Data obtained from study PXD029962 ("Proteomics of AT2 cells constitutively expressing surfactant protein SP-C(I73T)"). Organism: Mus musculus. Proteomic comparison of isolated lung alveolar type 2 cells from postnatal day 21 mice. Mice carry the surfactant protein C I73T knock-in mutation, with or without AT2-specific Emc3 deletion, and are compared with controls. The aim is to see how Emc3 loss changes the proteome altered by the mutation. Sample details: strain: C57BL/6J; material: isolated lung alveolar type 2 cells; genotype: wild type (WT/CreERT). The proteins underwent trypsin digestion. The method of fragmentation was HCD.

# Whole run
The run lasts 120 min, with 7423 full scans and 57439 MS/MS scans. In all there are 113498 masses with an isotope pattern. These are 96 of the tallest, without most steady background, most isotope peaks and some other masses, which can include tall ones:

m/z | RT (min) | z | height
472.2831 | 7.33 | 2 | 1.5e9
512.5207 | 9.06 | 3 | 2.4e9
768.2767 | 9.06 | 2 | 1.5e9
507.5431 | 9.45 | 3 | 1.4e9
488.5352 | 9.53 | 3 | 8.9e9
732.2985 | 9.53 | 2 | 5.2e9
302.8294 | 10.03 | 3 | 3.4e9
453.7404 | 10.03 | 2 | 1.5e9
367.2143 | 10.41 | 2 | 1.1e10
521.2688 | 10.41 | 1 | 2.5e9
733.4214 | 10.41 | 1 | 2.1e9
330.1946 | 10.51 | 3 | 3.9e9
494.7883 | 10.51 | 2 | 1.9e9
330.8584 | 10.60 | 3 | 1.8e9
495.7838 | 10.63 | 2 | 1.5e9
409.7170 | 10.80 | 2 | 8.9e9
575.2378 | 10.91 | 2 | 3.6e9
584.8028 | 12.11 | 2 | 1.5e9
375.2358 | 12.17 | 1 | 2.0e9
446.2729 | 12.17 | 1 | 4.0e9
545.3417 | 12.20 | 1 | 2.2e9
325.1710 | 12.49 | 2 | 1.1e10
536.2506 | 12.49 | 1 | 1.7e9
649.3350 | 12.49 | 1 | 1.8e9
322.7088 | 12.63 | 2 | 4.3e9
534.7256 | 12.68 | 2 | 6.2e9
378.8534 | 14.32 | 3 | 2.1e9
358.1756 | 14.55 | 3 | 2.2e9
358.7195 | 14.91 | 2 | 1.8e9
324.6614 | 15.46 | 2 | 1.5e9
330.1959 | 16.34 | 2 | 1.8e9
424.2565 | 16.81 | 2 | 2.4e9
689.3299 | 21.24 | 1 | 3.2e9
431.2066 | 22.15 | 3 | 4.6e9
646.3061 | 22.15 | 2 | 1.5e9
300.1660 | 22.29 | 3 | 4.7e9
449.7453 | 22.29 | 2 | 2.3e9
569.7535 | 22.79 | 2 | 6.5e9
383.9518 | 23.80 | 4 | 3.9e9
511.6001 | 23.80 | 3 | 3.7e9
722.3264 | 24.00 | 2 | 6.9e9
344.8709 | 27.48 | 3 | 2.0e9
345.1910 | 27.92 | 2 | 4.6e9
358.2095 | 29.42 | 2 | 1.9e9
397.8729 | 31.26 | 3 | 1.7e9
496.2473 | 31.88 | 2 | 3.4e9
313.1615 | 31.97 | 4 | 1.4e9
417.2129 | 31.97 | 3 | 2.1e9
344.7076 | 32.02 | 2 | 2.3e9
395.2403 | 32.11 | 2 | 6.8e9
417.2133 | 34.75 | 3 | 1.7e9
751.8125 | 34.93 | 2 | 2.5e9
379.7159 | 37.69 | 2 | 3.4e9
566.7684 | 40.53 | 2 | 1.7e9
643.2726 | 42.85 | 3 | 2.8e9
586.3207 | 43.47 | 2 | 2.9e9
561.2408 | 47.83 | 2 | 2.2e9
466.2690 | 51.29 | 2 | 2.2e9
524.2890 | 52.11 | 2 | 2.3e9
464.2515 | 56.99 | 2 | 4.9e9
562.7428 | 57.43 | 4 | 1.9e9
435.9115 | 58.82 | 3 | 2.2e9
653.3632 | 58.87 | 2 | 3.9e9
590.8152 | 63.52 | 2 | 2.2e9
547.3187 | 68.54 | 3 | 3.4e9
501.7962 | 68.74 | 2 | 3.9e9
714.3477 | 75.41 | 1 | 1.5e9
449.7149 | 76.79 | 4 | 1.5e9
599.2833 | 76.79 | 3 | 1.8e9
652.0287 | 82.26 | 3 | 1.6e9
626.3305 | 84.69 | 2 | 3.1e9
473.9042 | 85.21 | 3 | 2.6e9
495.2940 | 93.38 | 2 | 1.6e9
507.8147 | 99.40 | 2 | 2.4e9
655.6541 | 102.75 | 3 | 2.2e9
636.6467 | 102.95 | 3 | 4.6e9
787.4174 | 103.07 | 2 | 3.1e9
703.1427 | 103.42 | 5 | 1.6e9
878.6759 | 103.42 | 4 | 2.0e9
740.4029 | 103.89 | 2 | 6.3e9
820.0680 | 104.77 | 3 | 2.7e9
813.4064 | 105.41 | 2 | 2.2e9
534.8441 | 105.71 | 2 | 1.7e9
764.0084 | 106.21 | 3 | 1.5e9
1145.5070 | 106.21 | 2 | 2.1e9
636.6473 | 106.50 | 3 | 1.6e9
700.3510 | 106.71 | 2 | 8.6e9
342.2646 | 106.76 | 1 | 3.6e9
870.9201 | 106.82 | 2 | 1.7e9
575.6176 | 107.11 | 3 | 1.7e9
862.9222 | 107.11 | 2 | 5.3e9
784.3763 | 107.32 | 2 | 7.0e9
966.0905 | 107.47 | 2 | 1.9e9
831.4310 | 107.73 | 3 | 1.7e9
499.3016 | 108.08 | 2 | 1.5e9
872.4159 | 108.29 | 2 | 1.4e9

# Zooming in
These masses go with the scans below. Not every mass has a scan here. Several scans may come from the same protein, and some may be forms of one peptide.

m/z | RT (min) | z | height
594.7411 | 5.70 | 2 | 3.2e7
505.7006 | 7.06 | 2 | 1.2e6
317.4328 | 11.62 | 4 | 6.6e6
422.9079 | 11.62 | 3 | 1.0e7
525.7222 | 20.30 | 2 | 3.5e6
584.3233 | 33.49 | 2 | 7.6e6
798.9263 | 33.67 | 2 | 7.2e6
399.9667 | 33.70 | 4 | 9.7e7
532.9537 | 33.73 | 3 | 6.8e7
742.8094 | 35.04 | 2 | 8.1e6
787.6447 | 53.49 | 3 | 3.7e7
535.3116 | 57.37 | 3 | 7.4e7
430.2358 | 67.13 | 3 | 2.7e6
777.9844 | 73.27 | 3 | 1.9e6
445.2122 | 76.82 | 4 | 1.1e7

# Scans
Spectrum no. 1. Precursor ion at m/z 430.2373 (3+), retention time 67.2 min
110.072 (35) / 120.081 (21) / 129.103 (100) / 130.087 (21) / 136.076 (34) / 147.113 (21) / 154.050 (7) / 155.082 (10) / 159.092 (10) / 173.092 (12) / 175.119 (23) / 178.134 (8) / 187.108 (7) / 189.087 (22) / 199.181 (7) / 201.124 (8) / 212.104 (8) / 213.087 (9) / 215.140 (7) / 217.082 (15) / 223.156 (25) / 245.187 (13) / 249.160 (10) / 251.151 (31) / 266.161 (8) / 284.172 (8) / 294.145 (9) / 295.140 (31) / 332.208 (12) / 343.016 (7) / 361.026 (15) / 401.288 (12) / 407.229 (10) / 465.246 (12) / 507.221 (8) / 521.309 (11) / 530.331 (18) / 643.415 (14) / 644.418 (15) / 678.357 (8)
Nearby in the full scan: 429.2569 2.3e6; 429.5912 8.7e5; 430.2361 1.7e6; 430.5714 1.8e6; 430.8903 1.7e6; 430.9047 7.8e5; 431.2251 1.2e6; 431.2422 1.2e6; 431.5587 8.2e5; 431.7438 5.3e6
Possible identities:
* HLVDEPQN(-nh3)LIK: 0.20
* HLVDEPQ(-nh3)NLIK: 0.15
* another sequence or form: 0.65
The doubt is over which residue is modified.
Source protein: Albumin (ALB, P02769, Bos taurus), a common contaminant, if the peptide is right
Peak labels for the first candidate:
imm. H 110.072
y_1-H2O 129.103
y_1-NH3 130.087
y_1 147.113
a_2 223.156
b_2 251.151
b_3-H2O 332.208
b_4 465.246

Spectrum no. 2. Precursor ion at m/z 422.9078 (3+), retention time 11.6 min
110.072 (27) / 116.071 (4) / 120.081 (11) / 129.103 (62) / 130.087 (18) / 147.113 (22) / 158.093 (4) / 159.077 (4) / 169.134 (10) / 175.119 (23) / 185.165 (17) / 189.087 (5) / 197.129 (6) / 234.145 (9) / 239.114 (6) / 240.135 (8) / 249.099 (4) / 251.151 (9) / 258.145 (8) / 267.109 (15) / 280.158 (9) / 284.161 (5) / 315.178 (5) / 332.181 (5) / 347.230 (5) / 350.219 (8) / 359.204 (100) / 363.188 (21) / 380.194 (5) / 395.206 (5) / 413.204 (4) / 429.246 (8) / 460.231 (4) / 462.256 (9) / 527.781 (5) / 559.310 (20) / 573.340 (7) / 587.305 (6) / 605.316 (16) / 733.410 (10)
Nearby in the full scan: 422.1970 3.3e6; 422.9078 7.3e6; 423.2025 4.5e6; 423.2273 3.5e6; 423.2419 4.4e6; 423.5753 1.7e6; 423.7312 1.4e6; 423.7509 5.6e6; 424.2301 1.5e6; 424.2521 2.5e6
Possible identities:
* VLHEKTPVSEK: 0.99
Source protein: Albumin (ALB, P02769, Bos taurus), a common contaminant
Peak labels:
imm. H 110.072
y_1-H2O 129.103
y_1-NH3 130.087
y_1 147.113
a_2 185.165
b_4++ 240.135
y_2-H2O 258.145
y_5++ 280.158
internal-PVS 284.161
b_3 350.219
y_3 363.188
internal-LHE 380.194
internal-HEK 395.206
internal-PVSE 413.204
y_4 462.256
y_9++ 527.781
y_5 559.310

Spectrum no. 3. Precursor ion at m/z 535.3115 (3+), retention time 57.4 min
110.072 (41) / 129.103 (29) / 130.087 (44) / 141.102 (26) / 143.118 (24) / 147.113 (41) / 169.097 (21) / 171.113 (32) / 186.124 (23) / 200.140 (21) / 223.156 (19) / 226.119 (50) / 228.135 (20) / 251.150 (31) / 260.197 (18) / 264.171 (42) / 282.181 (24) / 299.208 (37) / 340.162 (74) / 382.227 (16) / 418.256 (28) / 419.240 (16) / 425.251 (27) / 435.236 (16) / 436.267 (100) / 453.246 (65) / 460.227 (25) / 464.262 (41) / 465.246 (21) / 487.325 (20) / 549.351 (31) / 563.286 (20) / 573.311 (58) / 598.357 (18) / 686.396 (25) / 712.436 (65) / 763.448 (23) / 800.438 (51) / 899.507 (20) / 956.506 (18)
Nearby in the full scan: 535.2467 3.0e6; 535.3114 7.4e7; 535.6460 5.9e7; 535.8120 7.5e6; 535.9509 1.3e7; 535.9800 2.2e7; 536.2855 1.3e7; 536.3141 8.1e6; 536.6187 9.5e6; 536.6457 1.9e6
Possible identities:
* (cam)-LKHLVDEPQNLIK: 0.50
* LK(cam)HLVDEPQNLIK: 0.30
* LKH(cam)LVDEPQNLIK: 0.05
The doubt is over which residue is modified.
Source protein: Albumin (ALB, P02769, Bos taurus), a common contaminant
Peak labels for the first candidate:
imm. H 110.072
y_1-H2O 129.103
y_1-NH3 130.087
b_2-H2O++ 141.102
a_1 143.118
y_1 147.113
b_1 171.113
internal-NL-CO 200.140
internal-HL-CO 223.156
internal-PQ 226.119
internal-NL 228.135
internal-HL 251.150
y_2 260.197
b_2-NH3 282.181
b_2 299.208
internal-PQN 340.162
b_6++ 382.227
b_3-H2O 418.256
b_3-NH3 419.240
b_3 436.267
internal-PQNL 453.246
internal-HLVD 465.246
y_4 487.325
b_4 549.351
y_5-NH3 598.357
y_6 712.436
b_6 763.448
y_8 956.506

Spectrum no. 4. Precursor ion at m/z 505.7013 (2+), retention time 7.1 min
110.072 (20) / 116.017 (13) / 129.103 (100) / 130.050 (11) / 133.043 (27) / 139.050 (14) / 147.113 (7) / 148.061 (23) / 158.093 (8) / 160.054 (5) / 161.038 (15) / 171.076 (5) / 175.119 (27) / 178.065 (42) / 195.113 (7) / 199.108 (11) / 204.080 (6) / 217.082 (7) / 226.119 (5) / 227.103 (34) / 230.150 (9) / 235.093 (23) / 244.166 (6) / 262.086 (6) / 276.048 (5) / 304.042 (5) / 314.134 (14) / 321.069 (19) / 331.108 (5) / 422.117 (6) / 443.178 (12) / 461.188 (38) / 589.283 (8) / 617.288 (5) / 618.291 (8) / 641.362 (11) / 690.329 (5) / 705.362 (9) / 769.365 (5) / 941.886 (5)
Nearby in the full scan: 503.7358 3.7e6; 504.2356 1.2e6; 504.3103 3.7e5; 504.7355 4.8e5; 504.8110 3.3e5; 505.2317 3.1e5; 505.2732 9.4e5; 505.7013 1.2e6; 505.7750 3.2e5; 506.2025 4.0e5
Possible identities:
* C(cam)C(cam)TKPESE: 0.99
Source protein: Albumin (ALB, P02769, Bos taurus), a common contaminant
Peak labels:
y_1-H2O 130.050
a_1 133.043
y_1 148.061
y_2-H2O 217.082
y_2 235.093
internal-PES 314.134
b_2 321.069
b_3 422.117
y_4-H2O 443.178
y_4 461.188
y_5 589.283
y_6 690.329

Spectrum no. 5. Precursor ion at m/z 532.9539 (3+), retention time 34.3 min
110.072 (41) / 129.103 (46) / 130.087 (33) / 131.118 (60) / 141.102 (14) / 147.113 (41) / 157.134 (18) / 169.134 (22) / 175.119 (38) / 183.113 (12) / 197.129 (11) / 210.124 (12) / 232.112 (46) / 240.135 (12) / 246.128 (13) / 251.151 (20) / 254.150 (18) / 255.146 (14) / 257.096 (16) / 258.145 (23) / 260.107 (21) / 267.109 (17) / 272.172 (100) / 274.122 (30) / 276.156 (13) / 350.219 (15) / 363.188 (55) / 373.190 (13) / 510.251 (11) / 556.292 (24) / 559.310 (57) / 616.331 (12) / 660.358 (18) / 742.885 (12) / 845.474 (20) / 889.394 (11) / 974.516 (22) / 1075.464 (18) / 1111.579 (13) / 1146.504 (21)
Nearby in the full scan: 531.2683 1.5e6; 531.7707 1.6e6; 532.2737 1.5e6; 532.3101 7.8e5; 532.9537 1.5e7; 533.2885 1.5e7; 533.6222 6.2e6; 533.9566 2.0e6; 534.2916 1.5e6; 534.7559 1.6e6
Compared with scan 2, the neutral mass is about 330.14 Da heavier. The peaks in common include scan 2's y_1, y_3 and y_5.
Possible identities:
* LC(cam)VLHEK(cam)TPVSEK: 0.90
Source protein: Albumin (ALB, P02769, Bos taurus), a common contaminant
Peak labels:
imm. H 110.072
y_1-H2O 129.103
y_1-NH3 130.087
y_1 147.113
internal-PV-CO 169.134
internal-PV 197.129
internal-C(cam)V-CO 232.112
a_2 246.128
internal-LH 251.151
y_2-H2O 258.145
internal-C(cam)V 260.107
internal-HE 267.109
b_2 274.122
y_2 276.156
internal-VLH 350.219
y_3 363.188
b_3 373.190
internal-C(cam)VLH 510.251
y_9++ 556.292
y_5 559.310
y_6 660.358
y_7 845.474
y_8 974.516
y_9 1111.579

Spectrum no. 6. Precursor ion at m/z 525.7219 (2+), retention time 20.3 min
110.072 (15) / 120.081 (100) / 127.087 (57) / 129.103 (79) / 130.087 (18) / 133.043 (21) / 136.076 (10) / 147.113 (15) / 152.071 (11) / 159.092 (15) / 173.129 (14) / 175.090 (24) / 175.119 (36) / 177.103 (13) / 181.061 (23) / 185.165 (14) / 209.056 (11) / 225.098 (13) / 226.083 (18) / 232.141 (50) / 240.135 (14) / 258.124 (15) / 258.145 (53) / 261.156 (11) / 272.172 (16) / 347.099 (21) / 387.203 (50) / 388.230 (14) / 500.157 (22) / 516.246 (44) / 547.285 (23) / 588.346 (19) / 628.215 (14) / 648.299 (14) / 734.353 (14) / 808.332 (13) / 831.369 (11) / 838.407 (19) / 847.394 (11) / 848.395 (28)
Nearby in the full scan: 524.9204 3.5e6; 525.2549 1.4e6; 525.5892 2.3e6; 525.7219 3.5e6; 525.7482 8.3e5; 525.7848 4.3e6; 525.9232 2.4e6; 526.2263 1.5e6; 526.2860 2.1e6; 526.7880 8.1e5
Possible identities:
* QNC(cam)DQFE(-h2o)K: 0.90
Source protein: Albumin (ALB, P02769, Bos taurus), a common contaminant
Peak labels:
imm. F 120.081
y_1-H2O 129.103
y_1-NH3 130.087
imm. C(cam) 133.043
y_1 147.113
b_2-H2O 225.098
b_2-NH3 226.083
y_2-H2O 240.135
y_2 258.145
y_3-H2O 387.203
b_4-H2O 500.157
y_4-NH3 516.246
b_5-H2O 628.215
y_5 648.299
y_6 808.332

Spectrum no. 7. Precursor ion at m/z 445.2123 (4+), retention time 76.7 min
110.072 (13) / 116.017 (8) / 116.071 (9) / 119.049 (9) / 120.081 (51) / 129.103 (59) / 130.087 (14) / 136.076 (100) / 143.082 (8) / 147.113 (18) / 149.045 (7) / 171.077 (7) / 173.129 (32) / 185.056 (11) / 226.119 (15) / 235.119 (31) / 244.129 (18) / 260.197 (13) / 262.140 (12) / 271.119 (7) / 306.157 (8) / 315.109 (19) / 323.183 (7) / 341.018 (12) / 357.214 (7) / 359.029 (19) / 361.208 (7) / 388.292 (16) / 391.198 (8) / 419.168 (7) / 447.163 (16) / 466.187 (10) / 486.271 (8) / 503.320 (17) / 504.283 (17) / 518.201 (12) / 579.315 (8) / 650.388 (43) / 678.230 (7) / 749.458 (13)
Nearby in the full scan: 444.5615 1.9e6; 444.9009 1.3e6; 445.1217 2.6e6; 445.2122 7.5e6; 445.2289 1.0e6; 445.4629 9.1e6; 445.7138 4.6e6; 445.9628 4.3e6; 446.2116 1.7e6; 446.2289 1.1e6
Possible identities:
* D(-h2o)DPHAC(cam)YSTVFDKLK: 0.40
* DD(-h2o)PHAC(cam)YSTVFDKLK: 0.40
* another sequence or form: 0.20
The doubt is over which residue is modified.
Source protein: Albumin (ALB, P02769, Bos taurus), a common contaminant
Peak labels for the first candidate:
imm. H 110.072
imm. F 120.081
y_1-H2O 129.103
y_1-NH3 130.087
imm. Y 136.076
y_1 147.113
a_2 185.056
internal-PH 235.119
internal-DK 244.129
y_2 260.197
internal-PHA 306.157
internal-DKL 357.214
y_3 388.292
internal-FDK 391.198
a_4 419.168
b_4 447.163
internal-PHAC(cam) 466.187
y_4 503.320
internal-FDKL 504.283
b_5 518.201
y_5 650.388
b_6 678.230
y_6 749.458

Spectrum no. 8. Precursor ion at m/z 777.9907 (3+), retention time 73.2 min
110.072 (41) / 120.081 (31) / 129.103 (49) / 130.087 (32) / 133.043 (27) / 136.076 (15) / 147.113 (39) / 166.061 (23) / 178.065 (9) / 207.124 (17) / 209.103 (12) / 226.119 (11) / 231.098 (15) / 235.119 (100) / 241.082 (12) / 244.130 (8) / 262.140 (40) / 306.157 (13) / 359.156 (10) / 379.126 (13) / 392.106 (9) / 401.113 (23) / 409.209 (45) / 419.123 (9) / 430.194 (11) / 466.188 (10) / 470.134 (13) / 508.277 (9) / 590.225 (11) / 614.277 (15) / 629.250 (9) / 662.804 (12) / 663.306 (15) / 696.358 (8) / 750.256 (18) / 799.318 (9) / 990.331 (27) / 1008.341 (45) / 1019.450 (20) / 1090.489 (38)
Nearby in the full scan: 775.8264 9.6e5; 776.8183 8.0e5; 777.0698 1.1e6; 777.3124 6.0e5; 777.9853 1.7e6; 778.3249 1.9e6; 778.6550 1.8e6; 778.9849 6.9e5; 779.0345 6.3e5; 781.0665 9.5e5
Possible identities:
* EEC(cam)C(cam)AKDDPHAC(cam)YSTVFDK: 0.90
Source protein: Albumin (ALB, P02769, Bos taurus), a common contaminant
Peak labels:
imm. H 110.072
imm. F 120.081
y_1-H2O 129.103
y_1-NH3 130.087
imm. C(cam) 133.043
imm. Y 136.076
y_1 147.113
internal-PH-CO 207.124
internal-HA 209.103
a_2 231.098
internal-PH 235.119
b_2-H2O 241.082
y_2-H2O 244.130
y_2 262.140
internal-PHA 306.157
internal-KDD 359.156
internal-C(cam)C(cam)A 392.106
b_3-H2O 401.113
y_3 409.209
b_3 419.123
internal-AKDD 430.194
internal-PHAC(cam) 466.188
y_4 508.277
y_10++ 614.277
internal-PHAC(cam)Y 629.250
y_11++ 662.804
y_11++ isotope 663.306
y_6 696.358
b_8-H2O 990.331
b_8 1008.341
y_8 1019.450
y_9 1090.489

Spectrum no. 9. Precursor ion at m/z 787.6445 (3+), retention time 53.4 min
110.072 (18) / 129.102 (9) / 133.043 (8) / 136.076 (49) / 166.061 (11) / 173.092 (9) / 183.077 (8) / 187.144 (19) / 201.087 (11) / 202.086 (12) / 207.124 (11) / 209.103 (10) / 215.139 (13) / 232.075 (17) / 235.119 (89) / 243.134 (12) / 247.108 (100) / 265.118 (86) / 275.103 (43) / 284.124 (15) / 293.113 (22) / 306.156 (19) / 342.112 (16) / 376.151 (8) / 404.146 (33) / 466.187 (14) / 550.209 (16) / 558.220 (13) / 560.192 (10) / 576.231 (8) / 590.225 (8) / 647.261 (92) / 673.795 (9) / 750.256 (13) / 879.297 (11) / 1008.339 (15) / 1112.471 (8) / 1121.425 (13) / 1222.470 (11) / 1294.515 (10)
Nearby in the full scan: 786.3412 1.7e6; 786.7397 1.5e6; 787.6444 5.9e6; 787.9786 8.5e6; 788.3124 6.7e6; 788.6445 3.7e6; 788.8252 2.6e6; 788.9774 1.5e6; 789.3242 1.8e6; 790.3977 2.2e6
Possible identities:
* EYEATLEEC(cam)C(cam)AKDDPHAC(cam)Y: 0.60
* another sequence or form: 0.40
Source protein: Albumin (ALB, P02769, Bos taurus), a common contaminant, if the peptide is right
Peak labels:
imm. H 110.072
imm. C(cam) 133.043
imm. Y 136.076
internal-AT 173.092
internal-EA-H2O 183.077
internal-TL-CO 187.144
internal-EA 201.087
internal-PH-CO 207.124
internal-HA 209.103
internal-TL 215.139
internal-C(cam)A 232.075
internal-PH 235.119
internal-LE 243.134
a_2 265.118
b_2-H2O 275.103
b_2 293.113
internal-PHA 306.156
y_2 342.112
b_3-H2O 404.146
internal-PHAC(cam) 466.187
y_4 550.209
b_5-H2O 576.231
y_5 647.261

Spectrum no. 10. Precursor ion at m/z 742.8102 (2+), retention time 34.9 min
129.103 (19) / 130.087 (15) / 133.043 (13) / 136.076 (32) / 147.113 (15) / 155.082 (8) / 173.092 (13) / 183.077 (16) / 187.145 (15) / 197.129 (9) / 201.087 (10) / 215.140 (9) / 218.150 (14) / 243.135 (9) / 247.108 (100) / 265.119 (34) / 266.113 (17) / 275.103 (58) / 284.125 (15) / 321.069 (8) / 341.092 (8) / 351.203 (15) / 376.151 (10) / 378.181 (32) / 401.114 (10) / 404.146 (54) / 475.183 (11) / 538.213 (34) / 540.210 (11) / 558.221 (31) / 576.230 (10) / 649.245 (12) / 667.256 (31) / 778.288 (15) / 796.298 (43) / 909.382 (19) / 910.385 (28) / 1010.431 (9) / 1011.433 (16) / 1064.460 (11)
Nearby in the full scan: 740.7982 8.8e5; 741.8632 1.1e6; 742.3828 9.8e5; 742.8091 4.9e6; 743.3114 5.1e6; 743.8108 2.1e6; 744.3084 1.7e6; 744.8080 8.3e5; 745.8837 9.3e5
Possible identities:
* EYE(-h2o)ATLEEC(cam)C(cam)AK: 0.50
* E(-h2o)YEATLEEC(cam)C(cam)AK: 0.35
* another sequence or form: 0.15
The doubt is over which residue is modified.
Source protein: Albumin (ALB, P02769, Bos taurus), a common contaminant
Peak labels for the first candidate:
y_1-H2O 129.103
y_1-NH3 130.087
imm. C(cam) 133.043
imm. Y 136.076
y_1 147.113
internal-E(-h2o)A-CO 155.082
internal-AT 173.092
internal-E(-h2o)A 183.077
internal-TL-CO 187.145
internal-TL-H2O 197.129
internal-TL 215.140
y_2 218.150
internal-LE 243.135
a_2 265.119
internal-E(-h2o)AT-H2O 266.113
b_2-H2O 275.103
internal-E(-h2o)AT 284.125
internal-C(cam)C(cam) 321.069
a_3 376.151
y_3 378.181
b_3 404.146
b_4 475.183
y_4 538.213
b_5-H2O 558.221
b_5 576.230
y_5-H2O 649.245
y_5 667.256
y_6-H2O 778.288
y_6 796.298
y_7 909.382
y_8 1010.431

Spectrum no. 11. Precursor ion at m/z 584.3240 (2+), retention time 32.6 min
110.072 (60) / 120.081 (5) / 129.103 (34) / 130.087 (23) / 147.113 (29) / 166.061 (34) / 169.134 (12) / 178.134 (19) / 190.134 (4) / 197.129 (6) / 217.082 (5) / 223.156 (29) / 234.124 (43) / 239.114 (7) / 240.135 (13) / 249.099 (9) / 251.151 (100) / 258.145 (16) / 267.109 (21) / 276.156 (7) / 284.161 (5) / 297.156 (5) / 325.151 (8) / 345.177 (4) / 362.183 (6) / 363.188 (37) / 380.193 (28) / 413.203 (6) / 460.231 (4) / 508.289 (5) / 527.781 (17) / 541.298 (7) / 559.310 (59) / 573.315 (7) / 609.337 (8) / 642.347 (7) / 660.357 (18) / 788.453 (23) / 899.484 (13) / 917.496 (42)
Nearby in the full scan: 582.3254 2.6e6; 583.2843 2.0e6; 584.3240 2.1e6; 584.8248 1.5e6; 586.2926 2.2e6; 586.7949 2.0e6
Against scan 2, this peptide measures about 99.07 Da lighter. Shared peaks include scan 2's y_1, y_3, y_5 and y_9++. Shifted by that mass: scan 2's b_3 to 251.151 (b_2 here).
Possible identities:
* LHEKTPVSEK: 0.99
Source protein: Albumin (ALB, P02769, Bos taurus), a common contaminant
Peak labels:
imm. H 110.072
y_1-H2O 129.103
y_1-NH3 130.087
y_1 147.113
internal-PV-CO 169.134
internal-PV 197.129
internal-SE 217.082
a_2 223.156
internal-HE-CO 239.114
internal-HE-H2O 249.099
b_2 251.151
y_2-H2O 258.145
internal-HE 267.109
y_2 276.156
internal-PVS 284.161
y_3-H2O 345.177
b_3-H2O 362.183
y_3 363.188
b_3 380.193
internal-PVSE 413.203
b_4 508.289
y_9++ 527.781
y_5-H2O 541.298
y_5 559.310
b_5 609.337
y_6-H2O 642.347
y_6 660.357
y_7 788.453
y_8-H2O 899.484
y_8 917.496

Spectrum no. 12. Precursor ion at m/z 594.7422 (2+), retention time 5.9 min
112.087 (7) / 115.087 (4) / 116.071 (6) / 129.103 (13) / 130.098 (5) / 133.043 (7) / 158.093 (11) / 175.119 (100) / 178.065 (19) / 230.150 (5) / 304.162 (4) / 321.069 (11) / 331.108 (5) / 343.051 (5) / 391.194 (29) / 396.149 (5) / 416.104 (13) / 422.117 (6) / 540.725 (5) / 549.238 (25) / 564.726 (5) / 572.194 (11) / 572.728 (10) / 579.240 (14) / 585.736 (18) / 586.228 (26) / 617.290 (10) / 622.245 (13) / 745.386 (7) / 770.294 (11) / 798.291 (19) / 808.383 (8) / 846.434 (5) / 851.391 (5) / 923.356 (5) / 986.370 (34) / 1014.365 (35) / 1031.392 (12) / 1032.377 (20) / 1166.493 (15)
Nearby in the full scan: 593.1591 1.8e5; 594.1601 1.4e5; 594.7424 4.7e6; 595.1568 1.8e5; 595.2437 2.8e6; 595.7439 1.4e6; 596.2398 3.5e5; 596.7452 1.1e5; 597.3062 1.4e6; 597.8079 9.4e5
Possible identities: no reliable match

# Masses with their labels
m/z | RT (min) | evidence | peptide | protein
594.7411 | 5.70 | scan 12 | unknown | -
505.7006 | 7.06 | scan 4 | C(cam)C(cam)TKPESE | ALB of Bos taurus, a contaminant
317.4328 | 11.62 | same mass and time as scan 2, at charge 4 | VLHEKTPVSEK | ALB of Bos taurus, a contaminant
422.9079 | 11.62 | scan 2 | VLHEKTPVSEK | ALB of Bos taurus, a contaminant
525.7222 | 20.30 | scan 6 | QNC(cam)DQFE(-h2o)K | ALB of Bos taurus, a contaminant
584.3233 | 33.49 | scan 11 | LHEKTPVSEK | ALB of Bos taurus, a contaminant
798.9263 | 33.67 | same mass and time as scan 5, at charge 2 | LC(cam)VLHEK(cam)TPVSEK | ALB of Bos taurus, a contaminant
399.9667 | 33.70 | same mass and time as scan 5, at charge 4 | LC(cam)VLHEK(cam)TPVSEK | ALB of Bos taurus, a contaminant
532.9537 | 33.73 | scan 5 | LC(cam)VLHEK(cam)TPVSEK | ALB of Bos taurus, a contaminant
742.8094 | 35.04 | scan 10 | EYE(-h2o)ATLEEC(cam)C(cam)AK (site uncertain) | ALB of Bos taurus, a contaminant
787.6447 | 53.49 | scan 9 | EYEATLEEC(cam)C(cam)AKDDPHAC(cam)Y (uncertain) | ALB of Bos taurus, a contaminant, if the peptide is right
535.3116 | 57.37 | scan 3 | (cam)-LKHLVDEPQNLIK (site uncertain) | ALB of Bos taurus, a contaminant
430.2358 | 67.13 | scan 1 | HLVDEPQN(-nh3)LIK (only a guess) | ALB of Bos taurus, a contaminant, if the peptide is right
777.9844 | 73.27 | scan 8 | EEC(cam)C(cam)AKDDPHAC(cam)YSTVFDK | ALB of Bos taurus, a contaminant
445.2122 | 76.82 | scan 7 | D(-h2o)DPHAC(cam)YSTVFDKLK (site uncertain) | ALB of Bos taurus, a contaminant

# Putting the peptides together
- Scans 2, 3, 4, 5, 6, 7, 8, 10 and 11: 9 peptides of Albumin (ALB, P02769, Bos taurus), a common contaminant. These scans cover residues 375-420, 460-467 and 483-495 of its 607 residues. Scans 1 and 9 may belong here too.